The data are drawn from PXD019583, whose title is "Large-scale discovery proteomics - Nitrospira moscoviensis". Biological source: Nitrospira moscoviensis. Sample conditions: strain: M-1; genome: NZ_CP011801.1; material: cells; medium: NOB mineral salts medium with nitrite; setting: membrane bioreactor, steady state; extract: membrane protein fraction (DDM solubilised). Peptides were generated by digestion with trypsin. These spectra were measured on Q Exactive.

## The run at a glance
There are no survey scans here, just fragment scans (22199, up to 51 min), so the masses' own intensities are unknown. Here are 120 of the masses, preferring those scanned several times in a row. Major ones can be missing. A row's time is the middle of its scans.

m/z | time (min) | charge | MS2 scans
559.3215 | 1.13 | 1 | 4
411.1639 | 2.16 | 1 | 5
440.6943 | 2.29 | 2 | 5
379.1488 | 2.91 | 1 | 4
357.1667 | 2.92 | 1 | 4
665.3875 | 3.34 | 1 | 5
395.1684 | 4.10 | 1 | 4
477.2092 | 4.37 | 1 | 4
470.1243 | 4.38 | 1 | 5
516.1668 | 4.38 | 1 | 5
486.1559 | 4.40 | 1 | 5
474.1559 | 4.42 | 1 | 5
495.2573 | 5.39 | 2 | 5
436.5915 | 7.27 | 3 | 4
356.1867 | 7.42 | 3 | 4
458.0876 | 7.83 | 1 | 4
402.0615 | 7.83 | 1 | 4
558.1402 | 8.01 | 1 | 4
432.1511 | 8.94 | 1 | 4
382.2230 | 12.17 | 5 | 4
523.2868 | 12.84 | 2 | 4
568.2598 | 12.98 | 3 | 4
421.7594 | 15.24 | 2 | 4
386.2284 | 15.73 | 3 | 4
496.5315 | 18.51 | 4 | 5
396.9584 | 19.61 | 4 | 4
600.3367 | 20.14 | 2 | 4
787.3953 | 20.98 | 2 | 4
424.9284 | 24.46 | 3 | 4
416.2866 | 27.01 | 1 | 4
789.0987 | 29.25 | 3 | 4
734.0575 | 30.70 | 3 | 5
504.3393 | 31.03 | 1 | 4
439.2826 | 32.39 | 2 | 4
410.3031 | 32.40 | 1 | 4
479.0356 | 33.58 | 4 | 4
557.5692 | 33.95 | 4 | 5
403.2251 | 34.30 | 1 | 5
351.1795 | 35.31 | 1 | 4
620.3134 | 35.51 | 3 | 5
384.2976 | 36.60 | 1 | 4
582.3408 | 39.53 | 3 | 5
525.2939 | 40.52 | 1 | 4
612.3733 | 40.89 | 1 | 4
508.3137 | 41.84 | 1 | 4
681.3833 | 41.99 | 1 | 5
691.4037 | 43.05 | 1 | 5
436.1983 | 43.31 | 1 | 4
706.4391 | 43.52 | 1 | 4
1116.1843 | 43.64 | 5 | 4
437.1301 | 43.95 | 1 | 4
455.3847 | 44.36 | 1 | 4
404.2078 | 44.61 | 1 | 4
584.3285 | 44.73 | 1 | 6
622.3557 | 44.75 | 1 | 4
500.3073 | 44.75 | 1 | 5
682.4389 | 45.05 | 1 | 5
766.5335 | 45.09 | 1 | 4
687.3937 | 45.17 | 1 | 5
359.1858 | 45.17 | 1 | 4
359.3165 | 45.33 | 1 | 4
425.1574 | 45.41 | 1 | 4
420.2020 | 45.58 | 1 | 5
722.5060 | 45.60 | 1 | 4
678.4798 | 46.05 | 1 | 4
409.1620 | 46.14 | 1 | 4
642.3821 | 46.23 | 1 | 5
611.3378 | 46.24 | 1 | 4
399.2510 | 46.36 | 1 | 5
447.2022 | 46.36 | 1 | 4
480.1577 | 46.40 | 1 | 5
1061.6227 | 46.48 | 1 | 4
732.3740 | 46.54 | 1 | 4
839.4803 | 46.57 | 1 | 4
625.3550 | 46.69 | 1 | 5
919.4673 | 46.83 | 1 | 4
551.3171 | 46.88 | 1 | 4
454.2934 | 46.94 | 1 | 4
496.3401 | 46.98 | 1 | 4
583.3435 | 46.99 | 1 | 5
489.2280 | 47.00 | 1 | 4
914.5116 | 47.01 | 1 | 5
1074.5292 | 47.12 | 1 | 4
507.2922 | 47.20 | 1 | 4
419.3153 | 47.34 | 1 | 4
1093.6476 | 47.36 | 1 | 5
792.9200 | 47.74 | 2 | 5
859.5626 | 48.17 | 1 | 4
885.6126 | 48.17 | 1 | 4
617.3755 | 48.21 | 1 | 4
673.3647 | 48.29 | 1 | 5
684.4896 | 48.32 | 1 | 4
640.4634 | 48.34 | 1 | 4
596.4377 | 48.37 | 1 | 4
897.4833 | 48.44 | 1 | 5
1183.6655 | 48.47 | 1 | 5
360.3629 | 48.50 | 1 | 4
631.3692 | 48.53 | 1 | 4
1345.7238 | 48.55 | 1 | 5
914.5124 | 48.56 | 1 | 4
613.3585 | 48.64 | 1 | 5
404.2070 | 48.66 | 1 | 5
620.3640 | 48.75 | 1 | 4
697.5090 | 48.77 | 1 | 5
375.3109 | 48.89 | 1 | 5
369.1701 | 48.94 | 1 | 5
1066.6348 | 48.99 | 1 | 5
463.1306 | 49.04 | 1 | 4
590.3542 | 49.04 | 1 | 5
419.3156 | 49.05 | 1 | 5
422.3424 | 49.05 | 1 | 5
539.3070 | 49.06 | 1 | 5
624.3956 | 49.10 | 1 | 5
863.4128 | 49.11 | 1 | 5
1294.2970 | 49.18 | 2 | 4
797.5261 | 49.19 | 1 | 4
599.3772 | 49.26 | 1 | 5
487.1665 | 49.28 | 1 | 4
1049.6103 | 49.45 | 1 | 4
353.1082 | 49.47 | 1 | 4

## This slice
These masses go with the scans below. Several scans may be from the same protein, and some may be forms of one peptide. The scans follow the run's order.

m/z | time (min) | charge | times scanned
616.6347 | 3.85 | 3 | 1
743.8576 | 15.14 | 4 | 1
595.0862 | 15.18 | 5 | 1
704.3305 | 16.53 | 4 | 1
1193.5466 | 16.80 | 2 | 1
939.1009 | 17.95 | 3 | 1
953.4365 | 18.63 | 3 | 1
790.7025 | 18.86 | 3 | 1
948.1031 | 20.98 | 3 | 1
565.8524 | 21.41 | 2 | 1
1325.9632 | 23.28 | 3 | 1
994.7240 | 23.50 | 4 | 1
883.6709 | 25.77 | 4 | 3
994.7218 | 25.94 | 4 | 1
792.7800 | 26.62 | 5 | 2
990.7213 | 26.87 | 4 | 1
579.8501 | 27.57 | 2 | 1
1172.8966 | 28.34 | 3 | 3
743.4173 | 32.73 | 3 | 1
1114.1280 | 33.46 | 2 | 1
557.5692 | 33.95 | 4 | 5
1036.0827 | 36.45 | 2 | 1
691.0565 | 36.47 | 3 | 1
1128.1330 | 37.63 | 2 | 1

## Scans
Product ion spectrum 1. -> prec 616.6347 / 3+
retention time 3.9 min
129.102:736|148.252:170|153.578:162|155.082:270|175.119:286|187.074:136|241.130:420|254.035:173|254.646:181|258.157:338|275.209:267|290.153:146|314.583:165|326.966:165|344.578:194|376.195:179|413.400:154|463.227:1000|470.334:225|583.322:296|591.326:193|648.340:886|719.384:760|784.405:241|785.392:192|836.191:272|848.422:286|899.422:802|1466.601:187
Identified fragments: 175.119 (y1), 376.195 (y3), 463.227 (y4), 591.326 (y5), 648.340 (y6), 719.384 (y7), 848.422 (y8), 258.157 (b2), 583.322 (b5), 784.405 (b7), 899.422 (b8), 241.130 (b2-NH3)
Sequence: TRPVESNDTEAGKSSNR (almost certain)

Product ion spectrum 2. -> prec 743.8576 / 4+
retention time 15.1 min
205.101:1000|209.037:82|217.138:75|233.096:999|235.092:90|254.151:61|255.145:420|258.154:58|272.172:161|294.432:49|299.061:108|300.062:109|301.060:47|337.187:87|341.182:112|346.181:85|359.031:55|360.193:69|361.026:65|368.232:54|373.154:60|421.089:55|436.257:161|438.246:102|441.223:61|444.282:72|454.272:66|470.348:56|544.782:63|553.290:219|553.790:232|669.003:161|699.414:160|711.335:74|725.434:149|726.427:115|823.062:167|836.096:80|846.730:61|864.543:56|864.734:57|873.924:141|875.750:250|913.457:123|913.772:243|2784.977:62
Identified fragments: 438.246 (y8 2+), 553.290 (y10 2+), 711.335 (y13 2+), 873.924 (y16 2+), 823.062 (y23 3+), 846.730 (y24 3+), 875.750 (y25 3+), 233.096 (b2), 346.181 (b3), 544.782 (y10-NH3 2+), 205.101 (a2), 553.790 (y10 2+ M+1)
Sequence: TMISAGGYADTRPVESNDTEAGKSSNRR as its M+2 isotope (highly likely)

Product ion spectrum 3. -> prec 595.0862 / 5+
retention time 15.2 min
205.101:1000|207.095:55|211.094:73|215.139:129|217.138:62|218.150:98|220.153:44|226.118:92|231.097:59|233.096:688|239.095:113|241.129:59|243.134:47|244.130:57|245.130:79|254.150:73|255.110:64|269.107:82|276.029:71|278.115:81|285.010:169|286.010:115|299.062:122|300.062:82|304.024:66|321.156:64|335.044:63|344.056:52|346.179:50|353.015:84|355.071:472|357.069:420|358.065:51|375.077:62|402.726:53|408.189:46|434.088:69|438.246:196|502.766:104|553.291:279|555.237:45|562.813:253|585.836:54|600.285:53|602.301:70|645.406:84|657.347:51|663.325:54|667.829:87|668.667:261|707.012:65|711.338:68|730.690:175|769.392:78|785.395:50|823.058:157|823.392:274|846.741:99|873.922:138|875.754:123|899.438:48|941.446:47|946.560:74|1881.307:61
Identified fragments: 402.726 (y7 2+), 438.246 (y8 2+), 502.766 (y9 2+), 553.291 (y10 2+), 667.829 (y12 2+), 711.338 (y13 2+), 873.922 (y16 2+), 668.667 (y18 3+), 707.012 (y19 3+), 730.690 (y20 3+), 823.058 (y23 3+), 846.741 (y24 3+), 875.754 (y25 3+), 233.096 (b2), 346.179 (b3), 602.301 (y5-NH3), 600.285 (b7-H2O), 205.101 (a2), 217.138 (MI-CO internal), 231.097 (TE internal), 245.130 (MI internal), 278.115 (GGY internal), 823.392 (y23 3+ M+1)
Sequence: TMISAGGYADTRPVESNDTEAGKSSNRR as its M+1 isotope (almost certain)

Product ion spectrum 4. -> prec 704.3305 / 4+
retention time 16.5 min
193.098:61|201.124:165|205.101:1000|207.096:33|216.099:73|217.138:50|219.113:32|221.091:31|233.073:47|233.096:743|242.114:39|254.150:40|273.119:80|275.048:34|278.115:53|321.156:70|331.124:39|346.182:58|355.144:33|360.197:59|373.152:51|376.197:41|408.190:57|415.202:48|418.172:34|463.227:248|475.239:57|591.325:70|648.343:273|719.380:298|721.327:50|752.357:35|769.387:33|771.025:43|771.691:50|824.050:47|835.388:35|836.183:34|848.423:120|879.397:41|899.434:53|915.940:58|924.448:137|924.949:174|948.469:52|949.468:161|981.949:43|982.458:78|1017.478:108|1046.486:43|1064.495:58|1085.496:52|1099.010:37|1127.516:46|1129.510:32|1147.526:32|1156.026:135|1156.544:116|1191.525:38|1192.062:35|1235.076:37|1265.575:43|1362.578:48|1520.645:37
Relative to scan 1, the neutral mass is about 966.41 Da heavier. Shared peaks include scan 1's y3, y4, y5, y6, y7 and y8.
Identified fragments: 376.197 (y3), 463.227 (y4), 591.325 (y5), 648.343 (y6), 719.380 (y7), 360.197 (y7 2+), 848.423 (y8), 949.468 (y9), 475.239 (y9 2+), 1064.495 (y10), 1265.575 (y12), 924.448 (y17 2+), 1017.478 (y19 2+), 1099.010 (y20 2+), 1127.516 (y21 2+), 1156.026 (y22 2+), 771.025 (y22 3+), 1235.076 (y24 2+), 233.096 (b2), 346.182 (b3), 1046.486 (y10-H2O), 915.940 (y17-NH3 2+), 1147.526 (y22-NH3 2+), 415.202 (b4-H2O), 205.101 (a2), 193.098 (GY-CO internal), 201.124 (IS internal), 216.099 (SAG internal), 221.091 (GY internal), 273.119 (SAGG internal), 278.115 (GGY internal), 331.124 (ESN internal), 924.949 (y17 2+ M+1)
Sequence: TMISAGGYADTRPVESNDTEAGKSSNR (almost certain)

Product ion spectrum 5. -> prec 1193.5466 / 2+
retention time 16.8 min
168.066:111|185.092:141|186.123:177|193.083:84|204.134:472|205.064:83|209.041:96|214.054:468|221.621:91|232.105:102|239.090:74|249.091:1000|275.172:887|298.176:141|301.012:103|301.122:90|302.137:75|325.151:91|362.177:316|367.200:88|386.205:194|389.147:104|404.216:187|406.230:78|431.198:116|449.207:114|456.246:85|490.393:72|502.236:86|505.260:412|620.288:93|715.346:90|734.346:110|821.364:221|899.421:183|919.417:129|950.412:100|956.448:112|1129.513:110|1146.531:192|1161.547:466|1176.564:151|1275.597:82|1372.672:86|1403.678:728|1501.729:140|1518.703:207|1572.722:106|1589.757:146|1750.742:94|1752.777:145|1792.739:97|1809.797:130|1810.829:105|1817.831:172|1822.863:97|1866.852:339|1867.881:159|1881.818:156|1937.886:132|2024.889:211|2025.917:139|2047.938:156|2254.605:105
Identified fragments: 204.134 (y2), 275.172 (y3), 404.216 (y4), 505.260 (y5), 620.288 (y6), 821.364 (y8), 950.412 (y9), 1146.531 (y11), 1403.678 (y13), 1518.703 (y14), 1589.757 (y15), 1866.852 (y18), 1937.886 (y19), 249.091 (b2), 362.177 (b3), 449.207 (b4), 1881.818 (b18), 186.123 (y2-H2O), 386.205 (y4-H2O), 1129.513 (y11-NH3), 1572.722 (y15-NH3), 185.092 (b2-CH4SO), 298.176 (b3-CH4SO), 431.198 (b4-H2O), 456.246 (b5-CH4SO), 502.236 (b5-H2O), 919.417 (b10-CH4SO), 1176.564 (b12-CH4SO), 1501.729 (b15-CH4SO), 1817.831 (b18-CH4SO), 1161.547 (precursor-CH4SO 2+), 302.137 (TEA internal)
Sequence: TM[Oxidation]ISAGGYADTRPVESNDTEAGK (almost certain)

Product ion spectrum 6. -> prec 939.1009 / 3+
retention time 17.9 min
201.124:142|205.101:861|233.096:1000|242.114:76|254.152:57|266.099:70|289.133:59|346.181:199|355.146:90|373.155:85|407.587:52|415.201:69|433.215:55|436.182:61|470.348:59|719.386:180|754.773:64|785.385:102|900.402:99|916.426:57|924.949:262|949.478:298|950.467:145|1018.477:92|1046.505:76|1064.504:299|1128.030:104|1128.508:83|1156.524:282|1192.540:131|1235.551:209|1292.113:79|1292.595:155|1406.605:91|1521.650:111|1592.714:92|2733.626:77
Against scan 4, this peptide measures about 0.99 Da heavier. Recurring here: that scan's b2, b3, y7, y9 and y10. Shifted by that mass, divided by the ion's charge: that scan's y17 2+ to 924.949, y21 2+ to 1128.030, y22 2+ to 1156.524, y24 2+ to 1235.551.
Identified fragments: 719.386 (y7), 949.478 (y9), 1064.504 (y10), 924.949 (y17 2+), 1128.030 (y21 2+), 1156.524 (y22 2+), 1235.551 (y24 2+), 1292.113 (y25 2+), 233.096 (b2), 346.181 (b3), 433.215 (b4), 1046.505 (y10-H2O), 916.426 (y17-NH3 2+), 415.201 (b4-H2O), 205.101 (a2), 201.124 (IS internal)
Sequence: TMISAGGYADTRPVESN[Deamidated]DTEAGKSSNR (highly likely)

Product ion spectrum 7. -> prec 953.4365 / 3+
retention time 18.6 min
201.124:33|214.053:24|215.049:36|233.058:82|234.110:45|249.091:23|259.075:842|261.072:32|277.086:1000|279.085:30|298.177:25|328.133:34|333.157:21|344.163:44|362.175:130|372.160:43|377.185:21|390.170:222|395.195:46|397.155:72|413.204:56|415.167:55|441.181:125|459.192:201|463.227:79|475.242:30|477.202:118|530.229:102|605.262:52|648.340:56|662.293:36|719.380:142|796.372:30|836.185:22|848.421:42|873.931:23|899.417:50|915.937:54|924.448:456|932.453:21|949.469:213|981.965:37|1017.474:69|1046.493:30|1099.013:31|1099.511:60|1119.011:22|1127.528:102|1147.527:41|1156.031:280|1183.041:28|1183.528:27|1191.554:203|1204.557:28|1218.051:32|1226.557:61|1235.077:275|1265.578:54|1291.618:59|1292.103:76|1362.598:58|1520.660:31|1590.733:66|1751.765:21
Compared with scan 4, the neutral mass is about 43.99 Da heavier. The peaks in common include that scan's y9 2+, y12, y17 2+, y19 2+, y20 2+, y21 2+, y22 2+ and y24 2+. Moved by the same mass: scan 4's b2 to 277.086, b3 to 390.170.
Identified fragments: 463.227 (y4), 648.340 (y6), 719.380 (y7), 848.421 (y8), 949.469 (y9), 475.242 (y9 2+), 1265.578 (y12), 1590.733 (y15), 873.931 (y16 2+), 924.448 (y17 2+), 981.965 (y18 2+), 1017.474 (y19 2+), 1099.013 (y20 2+), 1127.528 (y21 2+), 1156.031 (y22 2+), 1191.554 (y23 2+), 1235.077 (y24 2+), 1291.618 (y25 2+), 277.086 (b2), 390.170 (b3), 477.202 (b4), 605.262 (b6), 662.293 (b7), 932.453 (y9-NH3), 1046.493 (y10-H2O), 915.937 (y17-NH3 2+), 1119.011 (y21-NH3 2+), 1147.527 (y22-NH3 2+), 1183.041 (y23-NH3 2+), 1226.557 (y24-NH3 2+), 259.075 (b2-H2O), 372.160 (b3-H2O), 413.204 (b4-CH4SO), 459.192 (b4-H2O), 530.229 (b5-H2O), 1204.557 (b12-CH4SO), 249.091 (a2), 362.175 (a3), 201.124 (IS internal), 1099.511 (y20 2+ M+1)
Sequence: [Formyl]-TM[Oxidation]ISAGGYADTRPVESNDTEAGKSSNR (highly likely)

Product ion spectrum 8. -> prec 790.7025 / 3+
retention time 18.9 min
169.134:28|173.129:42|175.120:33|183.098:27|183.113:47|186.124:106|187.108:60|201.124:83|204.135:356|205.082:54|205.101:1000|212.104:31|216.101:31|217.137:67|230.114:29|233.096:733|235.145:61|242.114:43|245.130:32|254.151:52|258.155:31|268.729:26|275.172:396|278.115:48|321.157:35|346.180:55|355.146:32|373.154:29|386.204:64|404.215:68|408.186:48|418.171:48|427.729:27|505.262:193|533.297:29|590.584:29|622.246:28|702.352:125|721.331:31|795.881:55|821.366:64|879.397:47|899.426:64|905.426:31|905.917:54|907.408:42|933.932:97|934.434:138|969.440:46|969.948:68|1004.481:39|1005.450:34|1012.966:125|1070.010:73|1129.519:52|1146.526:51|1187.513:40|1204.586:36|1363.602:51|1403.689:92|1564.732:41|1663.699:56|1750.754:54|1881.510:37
Relative to scan 5, the neutral mass is about 15.99 Da lighter. The peaks in common include scan 5's y2, y3, y4, y5, y8, y11 and y13. Shifted by that mass: that scan's b2 to 233.096, b3 to 346.180.
Identified fragments: 204.135 (y2), 275.172 (y3), 404.215 (y4), 505.262 (y5), 821.366 (y8), 1146.526 (y11), 1403.689 (y13), 702.352 (y13 2+), 905.426 (y17 2+), 933.932 (y18 2+), 969.440 (y19 2+), 1012.966 (y20 2+), 233.096 (b2), 346.180 (b3), 186.124 (y2-H2O), 187.108 (y2-NH3), 386.204 (y4-H2O), 205.101 (a2), 173.129 (IS-CO internal), 183.113 (IS-H2O internal), 201.124 (IS internal), 216.101 (SAG internal), 217.137 (MI-CO internal), 245.130 (MI internal), 258.155 (TR internal), 278.115 (GGY internal), 934.434 (y18 2+ M+1), 969.948 (y19 2+ M+1)
Sequence: TMISAGGYADTRPVESNDTEAGK (almost certain)

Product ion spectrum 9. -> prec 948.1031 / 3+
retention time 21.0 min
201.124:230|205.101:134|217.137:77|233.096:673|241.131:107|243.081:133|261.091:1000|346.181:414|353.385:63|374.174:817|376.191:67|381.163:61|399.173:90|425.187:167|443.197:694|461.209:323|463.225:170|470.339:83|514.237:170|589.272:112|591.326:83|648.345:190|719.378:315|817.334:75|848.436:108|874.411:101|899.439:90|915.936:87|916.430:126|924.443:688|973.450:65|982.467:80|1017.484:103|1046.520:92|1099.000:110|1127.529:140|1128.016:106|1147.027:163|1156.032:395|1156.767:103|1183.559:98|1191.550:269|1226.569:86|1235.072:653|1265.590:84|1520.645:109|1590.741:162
Compared with scan 7, this peptide measures about 16.00 Da lighter. Recurring here: that scan's y15, y17 2+, y19 2+, y20 2+, y21 2+, y22 2+, y23 2+ and y24 2+. Moved by the same mass: that scan's b2 to 261.091, b3 to 374.174, b4 to 461.209, b6 to 589.272.
Identified fragments: 376.191 (y3), 463.225 (y4), 591.326 (y5), 648.345 (y6), 719.378 (y7), 848.436 (y8), 1265.590 (y12), 1590.741 (y15), 924.443 (y17 2+), 1017.484 (y19 2+), 1099.000 (y20 2+), 1127.529 (y21 2+), 1156.032 (y22 2+), 1191.550 (y23 2+), 1235.072 (y24 2+), 261.091 (b2), 374.174 (b3), 461.209 (b4), 589.272 (b6), 915.936 (y17-NH3 2+), 973.450 (y18-NH3 2+), 1147.027 (y22-H2O 2+), 1226.569 (y24-NH3 2+), 243.081 (b2-H2O), 443.197 (b4-H2O), 514.237 (b5-H2O), 233.096 (a2), 346.181 (a3), 201.124 (IS internal), 916.430 (y17-NH3 2+ M+1)
Sequence: [Formyl]-TMISAGGYADTRPVESNDTEAGKSSNR (highly likely)

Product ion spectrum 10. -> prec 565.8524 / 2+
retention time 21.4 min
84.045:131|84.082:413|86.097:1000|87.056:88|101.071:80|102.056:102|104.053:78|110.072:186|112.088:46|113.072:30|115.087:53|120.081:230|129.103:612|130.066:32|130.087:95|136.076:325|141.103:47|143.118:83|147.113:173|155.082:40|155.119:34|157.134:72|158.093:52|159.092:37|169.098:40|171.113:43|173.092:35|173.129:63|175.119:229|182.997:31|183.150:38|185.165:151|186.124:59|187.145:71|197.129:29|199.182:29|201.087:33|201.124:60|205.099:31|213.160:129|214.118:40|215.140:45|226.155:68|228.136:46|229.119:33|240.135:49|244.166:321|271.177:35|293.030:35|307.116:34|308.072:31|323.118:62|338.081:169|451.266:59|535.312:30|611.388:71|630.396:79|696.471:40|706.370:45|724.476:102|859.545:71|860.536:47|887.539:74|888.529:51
Identified fragments: 147.113 (y1), 244.166 (y2), 611.388 (b5), 724.476 (b6), 887.539 (b7), 129.103 (y1-H2O), 130.087 (y1-NH3), 226.155 (y2-H2O), 859.545 (a7), 84.045 (imm E-H2O), 84.082 (imm K-NH3), 86.097 (imm L/I), 102.056 (imm E), 112.088 (imm R-NH3), 136.076 (imm Y)
Sequence: RIEIVLYPK (almost certain)

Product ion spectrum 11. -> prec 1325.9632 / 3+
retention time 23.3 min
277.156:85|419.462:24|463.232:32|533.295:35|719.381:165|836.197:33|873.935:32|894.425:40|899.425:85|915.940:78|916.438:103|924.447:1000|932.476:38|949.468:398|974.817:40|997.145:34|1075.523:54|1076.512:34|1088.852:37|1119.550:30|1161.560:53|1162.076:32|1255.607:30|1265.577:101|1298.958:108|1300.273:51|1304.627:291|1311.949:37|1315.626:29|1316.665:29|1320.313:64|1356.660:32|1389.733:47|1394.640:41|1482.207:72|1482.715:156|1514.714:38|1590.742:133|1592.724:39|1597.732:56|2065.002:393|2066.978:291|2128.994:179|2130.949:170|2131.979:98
Compared with scan 7, the neutral mass is about 1117.58 Da heavier. The peaks in common include that scan's y4, y7, y9, y12, y15, y16 2+ and y17 2+.
Identified fragments: 463.232 (y4), 719.381 (y7), 949.468 (y9), 1265.577 (y12), 1590.742 (y15), 873.935 (y16 2+), 924.447 (y17 2+), 277.156 (b2), 2128.994 (b20), 915.940 (y17-NH3 2+), 2065.002 (b20-CH4SO), 1304.627 (precursor-CH4SO 3+), 916.438 (y17-NH3 2+ M+1)
Sequence: YLIEEGGIDRTM[Oxidation]ISAGGYADTRPVESNDTEAGKSSNR (highly likely)

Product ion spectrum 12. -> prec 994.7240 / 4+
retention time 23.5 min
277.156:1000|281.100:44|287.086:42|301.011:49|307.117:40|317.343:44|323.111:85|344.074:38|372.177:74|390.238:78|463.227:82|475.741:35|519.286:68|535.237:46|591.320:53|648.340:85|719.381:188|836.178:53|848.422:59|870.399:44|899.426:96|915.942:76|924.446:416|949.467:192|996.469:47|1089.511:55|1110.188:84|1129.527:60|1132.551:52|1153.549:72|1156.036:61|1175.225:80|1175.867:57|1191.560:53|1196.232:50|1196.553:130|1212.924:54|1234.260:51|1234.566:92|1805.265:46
The same neutral mass as scan 11, in a different charge state and at about the same time. The peaks in common include scan 11's b2, y4, y7, y9 and y17 2+.
Identified fragments: 463.227 (y4), 591.320 (y5), 648.340 (y6), 719.381 (y7), 848.422 (y8), 949.467 (y9), 924.446 (y17 2+), 1156.036 (y22 2+), 1191.560 (y23 2+), 1196.232 (y34 3+), 277.156 (b2), 390.238 (b3), 519.286 (b4), 1110.188 (b31 3+), 915.942 (y17-NH3 2+), 372.177 (IEE internal)
Sequence: YLIEEGGIDRTM[Oxidation]ISAGGYADTRPVESNDTEAGKSSNR (highly likely)

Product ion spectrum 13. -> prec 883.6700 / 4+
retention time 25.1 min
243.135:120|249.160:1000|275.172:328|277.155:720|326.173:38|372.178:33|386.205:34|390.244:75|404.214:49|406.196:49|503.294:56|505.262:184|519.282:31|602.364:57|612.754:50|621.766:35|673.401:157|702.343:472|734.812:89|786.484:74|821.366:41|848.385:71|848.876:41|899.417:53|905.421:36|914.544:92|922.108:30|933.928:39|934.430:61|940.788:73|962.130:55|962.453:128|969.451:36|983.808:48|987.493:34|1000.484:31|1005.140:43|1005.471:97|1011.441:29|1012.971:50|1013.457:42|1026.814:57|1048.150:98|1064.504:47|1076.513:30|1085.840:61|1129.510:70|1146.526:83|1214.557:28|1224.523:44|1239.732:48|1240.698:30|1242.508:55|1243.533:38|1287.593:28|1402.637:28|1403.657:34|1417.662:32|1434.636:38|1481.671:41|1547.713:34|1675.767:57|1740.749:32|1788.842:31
Relative to scan 12, this peptide measures about 444.22 Da lighter. Recurring here: scan 12's b2, b3 and b4. Shifted by that mass, divided by the ion's charge: scan 12's y7 to 275.172 (y3 here), y8 to 404.214 (y4 here), y9 to 505.262 (y5 here), y17 2+ to 702.343 (y13 2+ here), y22 2+ to 933.928 (y18 2+ here).
Identified fragments: 275.172 (y3), 404.214 (y4), 505.262 (y5), 821.366 (y8), 1146.526 (y11), 702.343 (y13 2+), 905.421 (y17 2+), 933.928 (y18 2+), 969.451 (y19 2+), 1012.971 (y20 2+), 962.130 (y28 3+), 1005.140 (y29 3+), 1048.150 (y30 3+), 1085.840 (y31 3+), 277.155 (b2), 390.244 (b3), 519.282 (b4), 386.205 (y4-H2O), 1129.510 (y11-NH3), 249.160 (a2), 243.135 (IE internal), 326.173 (PVE internal), 372.178 (IEE internal), 934.430 (y18 2+ M+1), 1005.471 (y29 3+ M+1)
Sequence: YLIEEGGIDRTM[Oxidation]ISAGGYADTRPVESNDTEAGK (highly likely)

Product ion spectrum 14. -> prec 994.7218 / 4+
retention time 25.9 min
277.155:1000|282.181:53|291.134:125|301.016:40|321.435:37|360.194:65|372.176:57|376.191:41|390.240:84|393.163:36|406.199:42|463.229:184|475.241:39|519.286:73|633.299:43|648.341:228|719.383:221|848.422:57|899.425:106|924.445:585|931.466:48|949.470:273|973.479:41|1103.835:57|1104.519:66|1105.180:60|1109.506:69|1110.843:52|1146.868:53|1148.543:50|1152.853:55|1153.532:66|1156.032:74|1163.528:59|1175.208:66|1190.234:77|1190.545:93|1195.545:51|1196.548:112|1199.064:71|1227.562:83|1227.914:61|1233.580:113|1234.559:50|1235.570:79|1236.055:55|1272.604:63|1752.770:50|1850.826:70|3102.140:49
The same precursor as scan 12, but 2 min later. Recurring here: scan 12's b4, y4, y6, y7, y8, y9, y17 2+ and y22 2+.
Identified fragments: 376.191 (y3), 463.229 (y4), 648.341 (y6), 719.383 (y7), 360.194 (y7 2+), 848.422 (y8), 949.470 (y9), 475.241 (y9 2+), 633.299 (y12 2+), 924.445 (y17 2+), 1156.032 (y22 2+), 277.155 (b2), 390.240 (b3), 519.286 (b4), 931.466 (y9-H2O), 1233.580 (b23-NH3 2+), 372.176 (IEE internal)
Sequence: YLIEEGGIDRTM[Oxidation]ISAGGYADTRPVESNDTEAGKSSNR (highly likely)

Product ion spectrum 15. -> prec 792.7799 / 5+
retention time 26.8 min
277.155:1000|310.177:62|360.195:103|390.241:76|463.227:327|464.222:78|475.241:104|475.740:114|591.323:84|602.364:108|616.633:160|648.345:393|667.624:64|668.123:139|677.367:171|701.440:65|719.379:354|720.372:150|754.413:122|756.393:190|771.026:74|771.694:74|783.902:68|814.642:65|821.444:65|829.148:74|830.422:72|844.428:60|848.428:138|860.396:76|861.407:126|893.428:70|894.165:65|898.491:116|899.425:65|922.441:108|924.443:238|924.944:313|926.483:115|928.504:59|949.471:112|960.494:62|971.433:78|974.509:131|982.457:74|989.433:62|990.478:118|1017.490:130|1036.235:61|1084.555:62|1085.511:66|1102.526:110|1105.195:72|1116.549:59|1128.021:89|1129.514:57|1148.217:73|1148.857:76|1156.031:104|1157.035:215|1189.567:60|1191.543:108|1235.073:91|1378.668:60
Compared with scan 14, the neutral mass is about 15.99 Da lighter. Recurring here: that scan's y6, y7, y7 2+, y8, y9, y9 2+, y17 2+ and y22 2+.
Identified fragments: 463.227 (y4), 591.323 (y5), 648.345 (y6), 719.379 (y7), 360.195 (y7 2+), 848.428 (y8), 949.471 (y9), 475.241 (y9 2+), 924.443 (y17 2+), 616.633 (y17 3+), 1017.490 (y19 2+), 1156.031 (y22 2+), 771.026 (y22 3+), 1191.543 (y23 2+), 1235.073 (y24 2+), 861.407 (y25 3+), 277.155 (b2), 390.241 (b3), 990.478 (b9), 1378.668 (b12), 830.422 (y8-H2O), 475.740 (y9 2+ M+1), 924.944 (y17 2+ M+1)
Sequence: YLIEEGGIDRTMISAGGYADTRPVESNDTEAGKSSNR (highly likely)

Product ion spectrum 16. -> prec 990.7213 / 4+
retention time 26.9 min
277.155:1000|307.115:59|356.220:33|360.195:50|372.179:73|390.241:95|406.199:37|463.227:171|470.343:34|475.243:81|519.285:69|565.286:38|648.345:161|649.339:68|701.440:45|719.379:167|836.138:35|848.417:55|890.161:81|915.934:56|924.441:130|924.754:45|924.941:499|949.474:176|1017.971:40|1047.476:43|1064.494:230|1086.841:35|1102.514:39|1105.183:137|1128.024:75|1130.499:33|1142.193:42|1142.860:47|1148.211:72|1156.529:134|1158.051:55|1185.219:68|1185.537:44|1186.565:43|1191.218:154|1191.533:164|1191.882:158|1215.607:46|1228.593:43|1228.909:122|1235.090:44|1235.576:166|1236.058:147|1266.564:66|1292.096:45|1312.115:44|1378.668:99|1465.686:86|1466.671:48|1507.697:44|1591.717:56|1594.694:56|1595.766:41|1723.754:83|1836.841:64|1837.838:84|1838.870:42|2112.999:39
The same neutral mass as scan 15, at another charge and at about the same time. Shared peaks include scan 15's y7, y7 2+, y8, y9, y9 2+, y17 2+, y23 2+ and y24 2+.
Identified fragments: 463.227 (y4), 648.345 (y6), 719.379 (y7), 360.195 (y7 2+), 848.417 (y8), 949.474 (y9), 475.243 (y9 2+), 1064.494 (y10), 924.441 (y17 2+), 1191.533 (y23 2+), 1235.090 (y24 2+), 1228.593 (y35 3+), 277.155 (b2), 390.241 (b3), 519.285 (b4), 1378.668 (b12), 2112.999 (b20), 1047.476 (y10-NH3), 915.934 (y17-NH3 2+), 565.286 (b10-NH3 2+), 356.220 (LIE internal), 372.179 (IEE internal)
Sequence: YLIEEGGIDRTMISAGGYADTRPVESNDTEAGKSSNR (highly likely)

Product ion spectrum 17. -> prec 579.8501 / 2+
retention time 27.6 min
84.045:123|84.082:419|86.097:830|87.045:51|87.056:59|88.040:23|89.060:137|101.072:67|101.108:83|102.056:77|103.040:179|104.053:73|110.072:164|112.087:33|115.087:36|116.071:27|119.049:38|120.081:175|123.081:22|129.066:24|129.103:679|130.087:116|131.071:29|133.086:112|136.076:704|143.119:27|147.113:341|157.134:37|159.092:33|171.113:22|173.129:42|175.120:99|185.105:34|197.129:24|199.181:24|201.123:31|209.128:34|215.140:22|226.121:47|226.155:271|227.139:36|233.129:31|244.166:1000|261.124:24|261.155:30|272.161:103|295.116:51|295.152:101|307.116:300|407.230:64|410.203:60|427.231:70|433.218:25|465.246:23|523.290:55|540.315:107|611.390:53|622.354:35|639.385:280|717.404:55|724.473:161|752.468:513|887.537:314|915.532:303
Relative to scan 10, the neutral mass is about 28.00 Da heavier. The peaks in common include that scan's y1 and y2. Moved by the same mass: that scan's b5 to 639.385, b6 to 752.468, b7 to 915.532.
Identified fragments: 147.113 (y1), 244.166 (y2), 407.230 (y3), 185.105 (b1), 427.231 (b3), 540.315 (b4), 639.385 (b5), 752.468 (b6), 915.532 (b7), 129.103 (y1-H2O), 130.087 (y1-NH3), 226.155 (y2-H2O), 227.139 (y2-NH3), 410.203 (b3-NH3), 523.290 (b4-NH3), 622.354 (b5-NH3), 611.390 (a5), 724.473 (a6), 887.537 (a7), 233.129 (YP-CO internal), 261.124 (YP internal), 84.045 (imm E-H2O), 84.082 (imm K-NH3), 86.097 (imm L/I), 101.108 (imm K), 102.056 (imm E), 112.087 (imm R-NH3), 136.076 (imm Y)
Sequence: [Formyl]-RIEIVLYPK (more likely than not)

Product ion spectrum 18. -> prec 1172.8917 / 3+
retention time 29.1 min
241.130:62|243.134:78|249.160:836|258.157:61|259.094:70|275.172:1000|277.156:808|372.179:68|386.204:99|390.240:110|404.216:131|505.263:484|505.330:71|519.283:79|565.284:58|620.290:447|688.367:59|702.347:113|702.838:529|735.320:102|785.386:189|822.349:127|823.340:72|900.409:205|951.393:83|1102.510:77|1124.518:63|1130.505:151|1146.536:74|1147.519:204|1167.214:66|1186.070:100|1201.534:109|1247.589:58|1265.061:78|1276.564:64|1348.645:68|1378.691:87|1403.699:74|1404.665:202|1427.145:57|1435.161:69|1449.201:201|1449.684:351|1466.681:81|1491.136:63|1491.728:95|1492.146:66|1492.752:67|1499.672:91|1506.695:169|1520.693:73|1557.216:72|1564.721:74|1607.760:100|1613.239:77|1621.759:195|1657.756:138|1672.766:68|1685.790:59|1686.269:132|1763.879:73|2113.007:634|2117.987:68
Relative to scan 13, the neutral mass is about 15.00 Da lighter. The peaks in common include scan 13's b2, b3, b4, y3, y4 and y5.
Identified fragments: 275.172 (y3), 404.216 (y4), 505.263 (y5), 620.290 (y6), 735.320 (y7), 822.349 (y8), 951.393 (y9), 1147.519 (y11), 1404.665 (y13), 702.838 (y13 2+), 1435.161 (y28 2+), 1499.672 (y29 2+), 277.156 (b2), 390.240 (b3), 519.283 (b4), 1378.691 (b12), 1763.879 (b17), 2113.007 (b20), 1449.201 (b27 2+), 1506.695 (b28 2+), 1557.216 (b29 2+), 1621.759 (b30 2+), 1685.790 (b32 2+), 386.204 (y4-H2O), 1130.505 (y11-NH3), 565.284 (b10-NH3 2+), 1613.239 (b30-NH3 2+), 249.160 (a2), 1167.214 (precursor-NH3 3+), 243.134 (IE internal), 258.157 (RT internal), 259.094 (EE internal), 372.179 (IEE internal)
Sequence: YLIEEGGIDRTMISAGGYADTRPVESN[Deamidated]DTEAGK (almost certain)

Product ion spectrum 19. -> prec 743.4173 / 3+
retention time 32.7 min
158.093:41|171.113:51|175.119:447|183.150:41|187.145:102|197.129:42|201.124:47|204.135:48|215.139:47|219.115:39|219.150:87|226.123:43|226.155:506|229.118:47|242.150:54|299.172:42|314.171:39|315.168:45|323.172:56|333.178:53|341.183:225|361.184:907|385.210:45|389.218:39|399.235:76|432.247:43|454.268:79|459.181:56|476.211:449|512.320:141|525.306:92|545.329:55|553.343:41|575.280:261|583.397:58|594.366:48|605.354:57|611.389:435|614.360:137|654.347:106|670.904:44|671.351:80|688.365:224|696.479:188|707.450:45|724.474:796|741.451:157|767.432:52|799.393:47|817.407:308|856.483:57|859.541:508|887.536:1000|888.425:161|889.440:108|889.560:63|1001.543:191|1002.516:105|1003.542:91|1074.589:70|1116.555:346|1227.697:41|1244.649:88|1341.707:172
Against scan 10, the neutral mass is about 1097.54 Da heavier. Recurring here: that scan's b5, b6 and b7. Moved by the same mass: scan 10's y1 to 1244.649 (y11 here), y2 to 1341.707 (y12 here).
Identified fragments: 175.119 (y1), 361.184 (y3), 476.211 (y4), 575.280 (y5), 688.365 (y6), 817.407 (y7), 1116.555 (y10), 1244.649 (y11), 1341.707 (y12), 671.351 (y12 2+), 399.235 (b3), 512.320 (b4), 611.389 (b5), 724.474 (b6), 887.536 (b7), 614.360 (b10 2+), 670.904 (b11 2+), 158.093 (y1-NH3), 459.181 (y4-NH3), 799.393 (y7-H2O), 594.366 (b5-NH3), 707.450 (b6-NH3), 605.354 (b10-H2O 2+), 583.397 (a5), 696.479 (a6), 859.541 (a7), 201.124 (DL-CO internal), 226.155 (PK internal), 229.118 (DL internal), 314.171 (LAE internal), 341.183 (PKD internal), 389.218 (YPK internal), 454.268 (PKDL internal), 525.306 (PKDLA internal), 654.347 (PKDLAE internal)
Sequence: RIEIVLYPKDLAEIVN[Deamidated]ADR (almost certain)

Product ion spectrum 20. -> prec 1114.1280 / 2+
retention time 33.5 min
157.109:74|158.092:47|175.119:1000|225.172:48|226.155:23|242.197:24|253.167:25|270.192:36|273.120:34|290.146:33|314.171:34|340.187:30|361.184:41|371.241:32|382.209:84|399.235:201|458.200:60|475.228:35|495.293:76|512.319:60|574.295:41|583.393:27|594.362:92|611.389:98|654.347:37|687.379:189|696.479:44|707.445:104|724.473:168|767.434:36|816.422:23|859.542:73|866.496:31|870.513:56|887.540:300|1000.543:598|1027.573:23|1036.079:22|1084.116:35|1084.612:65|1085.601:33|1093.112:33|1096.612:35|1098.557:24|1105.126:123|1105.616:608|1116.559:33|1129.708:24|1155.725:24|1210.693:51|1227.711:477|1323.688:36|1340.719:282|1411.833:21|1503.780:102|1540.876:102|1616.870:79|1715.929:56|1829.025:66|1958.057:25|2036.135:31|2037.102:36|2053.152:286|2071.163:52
Against scan 19, this peptide measures about 0.99 Da lighter. The peaks in common include scan 19's b3, b4, b5, b6, b7, y1 and y3. Moved by the same mass: scan 19's y4 to 475.228, y5 to 574.295, y6 to 687.379, y7 to 816.422, y12 to 1340.719.
Identified fragments: 175.119 (y1), 290.146 (y2), 361.184 (y3), 475.228 (y4), 574.295 (y5), 687.379 (y6), 816.422 (y7), 1000.543 (y9), 1340.719 (y12), 1503.780 (y13), 1616.870 (y14), 1715.929 (y15), 1829.025 (y16), 1958.057 (y17), 2071.163 (y18), 1036.079 (y18 2+), 270.192 (b2), 399.235 (b3), 512.319 (b4), 611.389 (b5), 724.473 (b6), 887.540 (b7), 1227.711 (b10), 1411.833 (b12), 1540.876 (b13), 2053.152 (b18), 157.109 (y1-H2O), 158.092 (y1-NH3), 273.120 (y2-NH3), 458.200 (y4-NH3), 1323.688 (y12-NH3), 1027.573 (y18-NH3 2+), 253.167 (b2-NH3), 382.209 (b3-NH3), 495.293 (b4-NH3), 594.362 (b5-NH3), 707.445 (b6-NH3), 870.513 (b7-NH3), 1210.693 (b10-NH3), 242.197 (a2), 371.241 (a3), 583.393 (a5), 696.479 (a6), 859.542 (a7), 1105.126 (precursor-H2O 2+), 1105.616 (precursor-NH3 2+), 226.155 (PK internal), 314.171 (LAE internal), 654.347 (PKDLAE internal)
Sequence: RIEIVLYPKDLAEIVNADR (almost certain)

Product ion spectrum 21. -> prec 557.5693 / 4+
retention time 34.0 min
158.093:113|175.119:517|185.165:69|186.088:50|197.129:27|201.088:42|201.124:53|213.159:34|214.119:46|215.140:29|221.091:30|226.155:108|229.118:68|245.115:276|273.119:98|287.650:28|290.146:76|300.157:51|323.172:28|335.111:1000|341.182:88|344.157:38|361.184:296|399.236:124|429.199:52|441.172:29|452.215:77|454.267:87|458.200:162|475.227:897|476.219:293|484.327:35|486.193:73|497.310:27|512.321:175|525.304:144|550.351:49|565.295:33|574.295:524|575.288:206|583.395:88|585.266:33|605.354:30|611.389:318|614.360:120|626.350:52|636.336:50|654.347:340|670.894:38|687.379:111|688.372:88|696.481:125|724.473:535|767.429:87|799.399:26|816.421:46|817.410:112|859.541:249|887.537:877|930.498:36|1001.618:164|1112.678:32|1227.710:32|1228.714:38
Same neutral mass as scan 20, in a different charge state and at about the same time. The peaks in common include that scan's b10, y1, y2, y3, y4, y5, y6 and y7.
Identified fragments: 175.119 (y1), 290.146 (y2), 361.184 (y3), 475.227 (y4), 574.295 (y5), 287.650 (y5 2+), 687.379 (y6), 816.421 (y7), 399.236 (b3), 512.321 (b4), 611.389 (b5), 724.473 (b6), 887.537 (b7), 1112.678 (b9), 1227.710 (b10), 614.360 (b10 2+), 158.093 (y1-NH3), 273.119 (y2-NH3), 344.157 (y3-NH3), 458.200 (y4-NH3), 799.399 (y7-NH3), 605.354 (b10-H2O 2+), 484.327 (a4), 583.395 (a5), 696.481 (a6), 859.541 (a7), 185.165 (IV-CO internal), 186.088 (NA internal), 201.088 (AE internal), 201.124 (DL-CO internal), 213.159 (IV internal), 214.119 (VN internal), 226.155 (PK internal), 229.118 (DL internal), 300.157 (DLA internal), 341.182 (PKD internal), 429.199 (DLAE internal), 454.267 (PKDL internal), 525.304 (PKDLA internal), 654.347 (PKDLAE internal), 1228.714 (b10 M+1)
Sequence: RIEIVLYPKDLAEIVNADR (almost certain)

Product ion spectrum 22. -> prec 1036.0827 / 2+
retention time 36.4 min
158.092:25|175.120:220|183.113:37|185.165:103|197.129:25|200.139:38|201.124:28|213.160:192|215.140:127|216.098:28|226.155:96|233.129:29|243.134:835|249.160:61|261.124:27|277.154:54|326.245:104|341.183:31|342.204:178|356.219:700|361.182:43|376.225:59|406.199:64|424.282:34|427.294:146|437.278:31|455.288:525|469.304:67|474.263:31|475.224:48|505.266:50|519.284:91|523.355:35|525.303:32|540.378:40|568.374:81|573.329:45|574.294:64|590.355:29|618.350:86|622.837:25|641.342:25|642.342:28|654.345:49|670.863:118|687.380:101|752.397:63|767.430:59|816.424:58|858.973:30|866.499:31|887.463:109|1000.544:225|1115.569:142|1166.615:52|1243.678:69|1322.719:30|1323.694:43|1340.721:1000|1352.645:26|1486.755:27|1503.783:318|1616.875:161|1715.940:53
Compared with scan 20, the neutral mass is about 156.09 Da lighter. The peaks in common include that scan's y5, y6, y7, y9, y12, y13, y14 and y15. Shifted by that mass: that scan's b4 to 356.219 (b3 here), b5 to 455.288 (b4 here), b6 to 568.374 (b5 here).
Identified fragments: 175.120 (y1), 361.182 (y3), 475.224 (y4), 574.294 (y5), 687.380 (y6), 816.424 (y7), 887.463 (y8), 1000.544 (y9), 1115.569 (y10), 1243.678 (y11), 1340.721 (y12), 670.863 (y12 2+), 1503.783 (y13), 752.397 (y13 2+), 1616.875 (y14), 1715.940 (y15), 243.134 (b2), 356.219 (b3), 455.288 (b4), 568.374 (b5), 158.092 (y1-NH3), 1322.719 (y12-H2O), 1323.694 (y12-NH3), 1486.755 (y13-NH3), 437.278 (b4-H2O), 215.140 (a2), 427.294 (a4), 540.378 (a5), 185.165 (IV-CO internal), 213.160 (IV internal), 226.155 (PK internal), 233.129 (YP-CO internal), 249.160 (LY-CO internal), 261.124 (YP internal), 277.154 (LY internal), 326.245 (IVL internal), 341.183 (PKD internal), 342.204 (EIV internal), 376.225 (VLY internal), 525.303 (PKDLA internal), 654.345 (PKDLAE internal)
Sequence: IEIVLYPKDLAEIVNADR (almost certain)

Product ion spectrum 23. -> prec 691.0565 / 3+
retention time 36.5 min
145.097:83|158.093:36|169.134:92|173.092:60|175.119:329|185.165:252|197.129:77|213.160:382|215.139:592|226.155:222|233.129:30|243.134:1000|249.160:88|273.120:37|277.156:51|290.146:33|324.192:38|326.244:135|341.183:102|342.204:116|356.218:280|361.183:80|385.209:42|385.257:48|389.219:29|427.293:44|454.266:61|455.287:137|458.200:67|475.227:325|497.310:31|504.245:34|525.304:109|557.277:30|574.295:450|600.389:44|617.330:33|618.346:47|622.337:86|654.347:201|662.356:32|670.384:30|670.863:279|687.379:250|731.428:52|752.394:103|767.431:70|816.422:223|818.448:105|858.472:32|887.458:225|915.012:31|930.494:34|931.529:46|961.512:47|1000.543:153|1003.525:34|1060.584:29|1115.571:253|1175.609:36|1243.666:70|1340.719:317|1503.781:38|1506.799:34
Same neutral mass as scan 22, at another charge and at about the same time. The peaks in common include that scan's y8, y9, y10, y11, y12, y12 2+, y13 and y13 2+.
Identified fragments: 175.119 (y1), 290.146 (y2), 361.183 (y3), 475.227 (y4), 574.295 (y5), 687.379 (y6), 816.422 (y7), 887.458 (y8), 1000.543 (y9), 1115.571 (y10), 1243.666 (y11), 622.337 (y11 2+), 1340.719 (y12), 670.863 (y12 2+), 1503.781 (y13), 752.394 (y13 2+), 858.472 (y15 2+), 915.012 (y16 2+), 243.134 (b2), 356.218 (b3), 455.287 (b4), 731.428 (b6), 158.093 (y1-NH3), 273.120 (y2-NH3), 458.200 (y4-NH3), 662.356 (y12-NH3 2+), 215.139 (a2), 427.293 (a4), 185.165 (IV-CO internal), 213.160 (IV internal), 226.155 (PK internal), 249.160 (LY-CO internal), 277.156 (LY internal), 324.192 (EIV-H2O internal), 326.244 (IVL internal), 341.183 (PKD internal), 342.204 (EIV internal), 389.219 (YPK internal), 454.266 (PKDL internal), 504.245 (YPKD internal), 525.304 (PKDLA internal), 654.347 (PKDLAE internal)
Sequence: IEIVLYPKDLAEIVNADR (almost certain)
Another precursor seems to contribute: TALLRDYQVDPVTGAVLHADLFEISMSKPIR/5 at m/z 691.98, with 173.092 (b2), 385.257 (y3), 961.512 (b8), 1060.584 (b9), 1175.609 (b10), 1506.799 (y13)

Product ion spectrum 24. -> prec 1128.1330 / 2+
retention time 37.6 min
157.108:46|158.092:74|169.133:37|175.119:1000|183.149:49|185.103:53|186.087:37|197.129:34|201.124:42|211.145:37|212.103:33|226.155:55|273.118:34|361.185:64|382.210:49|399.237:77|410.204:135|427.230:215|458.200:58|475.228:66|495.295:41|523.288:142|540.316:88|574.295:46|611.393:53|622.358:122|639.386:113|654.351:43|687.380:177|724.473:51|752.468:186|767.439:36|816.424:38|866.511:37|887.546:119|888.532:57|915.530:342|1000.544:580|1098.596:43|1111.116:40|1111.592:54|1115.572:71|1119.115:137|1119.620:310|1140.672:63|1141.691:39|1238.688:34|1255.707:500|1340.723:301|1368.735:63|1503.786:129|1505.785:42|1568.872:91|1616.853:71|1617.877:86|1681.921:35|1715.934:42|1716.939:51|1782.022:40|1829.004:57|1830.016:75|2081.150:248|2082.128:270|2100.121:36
Relative to scan 21, this peptide measures about 28.00 Da heavier. The peaks in common include scan 21's y1, y3, y4, y5, y6 and y7. Shifted by that mass: scan 21's b3 to 427.230, b4 to 540.316, b5 to 639.386, b6 to 752.468, b7 to 915.530.
Identified fragments: 175.119 (y1), 361.185 (y3), 475.228 (y4), 574.295 (y5), 687.380 (y6), 816.424 (y7), 1000.544 (y9), 1115.572 (y10), 1340.723 (y12), 1503.786 (y13), 1616.853 (y14), 1715.934 (y15), 1829.004 (y16), 185.103 (b1), 427.230 (b3), 540.316 (b4), 639.386 (b5), 752.468 (b6), 915.530 (b7), 1140.672 (b9), 1255.707 (b10), 1568.872 (b13), 2081.150 (b18), 158.092 (y1-NH3), 273.118 (y2-NH3), 458.200 (y4-NH3), 410.204 (b3-NH3), 523.288 (b4-NH3), 622.358 (b5-NH3), 1238.688 (b10-NH3), 157.108 (a1), 399.237 (a3), 611.393 (a5), 724.473 (a6), 1119.115 (precursor-H2O 2+), 1119.620 (precursor-NH3 2+), 186.087 (NA internal), 226.155 (PK internal), 654.351 (PKDLAE internal), 1716.939 (y15 M+1), 1830.016 (y16 M+1)
Sequence: [Formyl]-RIEIVLYPKDLAEIVNADR (highly likely)

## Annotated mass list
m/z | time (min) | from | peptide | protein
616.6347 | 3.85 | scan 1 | TRPVESNDTEAGKSSNR | OmpA-like domain-containing protein (A0A0K2GD97)
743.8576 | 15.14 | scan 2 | TMISAGGYADTRPVESNDTEAGKSSNRR as its M+2 isotope | OmpA-like domain-containing protein (A0A0K2GD97)
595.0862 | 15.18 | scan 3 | TMISAGGYADTRPVESNDTEAGKSSNRR as its M+1 isotope | OmpA-like domain-containing protein (A0A0K2GD97)
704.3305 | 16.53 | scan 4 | TMISAGGYADTRPVESNDTEAGKSSNR | OmpA-like domain-containing protein (A0A0K2GD97)
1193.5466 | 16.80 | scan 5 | TM[Oxidation]ISAGGYADTRPVESNDTEAGK | OmpA-like domain-containing protein (A0A0K2GD97)
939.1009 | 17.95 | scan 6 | TMISAGGYADTRPVESN[Deamidated]DTEAGKSSNR | OmpA-like domain-containing protein (A0A0K2GD97)
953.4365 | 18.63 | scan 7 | [Formyl]-TM[Oxidation]ISAGGYADTRPVESNDTEAGKSSNR | OmpA-like domain-containing protein (A0A0K2GD97)
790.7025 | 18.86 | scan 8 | TMISAGGYADTRPVESNDTEAGK | OmpA-like domain-containing protein (A0A0K2GD97)
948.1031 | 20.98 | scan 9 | [Formyl]-TMISAGGYADTRPVESNDTEAGKSSNR | OmpA-like domain-containing protein (A0A0K2GD97)
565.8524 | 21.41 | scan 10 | RIEIVLYPK | OmpA-like domain-containing protein (A0A0K2GD97)
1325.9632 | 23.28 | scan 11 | YLIEEGGIDRTM[Oxidation]ISAGGYADTRPVESNDTEAGKSSNR | OmpA-like domain-containing protein (A0A0K2GD97)
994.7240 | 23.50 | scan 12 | YLIEEGGIDRTM[Oxidation]ISAGGYADTRPVESNDTEAGKSSNR | OmpA-like domain-containing protein (A0A0K2GD97)
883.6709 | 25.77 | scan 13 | YLIEEGGIDRTM[Oxidation]ISAGGYADTRPVESNDTEAGK | OmpA-like domain-containing protein (A0A0K2GD97)
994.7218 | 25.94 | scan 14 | YLIEEGGIDRTM[Oxidation]ISAGGYADTRPVESNDTEAGKSSNR | OmpA-like domain-containing protein (A0A0K2GD97)
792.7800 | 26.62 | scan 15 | YLIEEGGIDRTMISAGGYADTRPVESNDTEAGKSSNR | OmpA-like domain-containing protein (A0A0K2GD97)
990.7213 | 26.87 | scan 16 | YLIEEGGIDRTMISAGGYADTRPVESNDTEAGKSSNR | OmpA-like domain-containing protein (A0A0K2GD97)
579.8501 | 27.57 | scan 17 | [Formyl]-RIEIVLYPK (uncertain) | OmpA-like domain-containing protein (A0A0K2GD97), if the peptide is right
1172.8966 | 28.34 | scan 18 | YLIEEGGIDRTMISAGGYADTRPVESN[Deamidated]DTEAGK | OmpA-like domain-containing protein (A0A0K2GD97)
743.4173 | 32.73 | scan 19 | RIEIVLYPKDLAEIVN[Deamidated]ADR | OmpA-like domain-containing protein (A0A0K2GD97)
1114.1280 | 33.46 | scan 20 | RIEIVLYPKDLAEIVNADR | OmpA-like domain-containing protein (A0A0K2GD97)
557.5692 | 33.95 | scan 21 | RIEIVLYPKDLAEIVNADR | OmpA-like domain-containing protein (A0A0K2GD97)
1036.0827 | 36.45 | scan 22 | IEIVLYPKDLAEIVNADR | OmpA-like domain-containing protein (A0A0K2GD97)
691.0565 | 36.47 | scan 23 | IEIVLYPKDLAEIVNADR | OmpA-like domain-containing protein (A0A0K2GD97)
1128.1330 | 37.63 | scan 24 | [Formyl]-RIEIVLYPKDLAEIVNADR | OmpA-like domain-containing protein (A0A0K2GD97)

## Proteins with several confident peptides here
- Scans 1, 2, 3, 4, 5, 6, 7, 8, 9, 10, 11, 12, 13, 14, 15, 16, 18, 19, 20, 21, 22, 23 and 24: 9 peptides of OmpA-like domain-containing protein (NITMOv2_2507, A0A0K2GD97). These scans cover residues 458-513 of its 513 residues. Scan 17 may belong here too.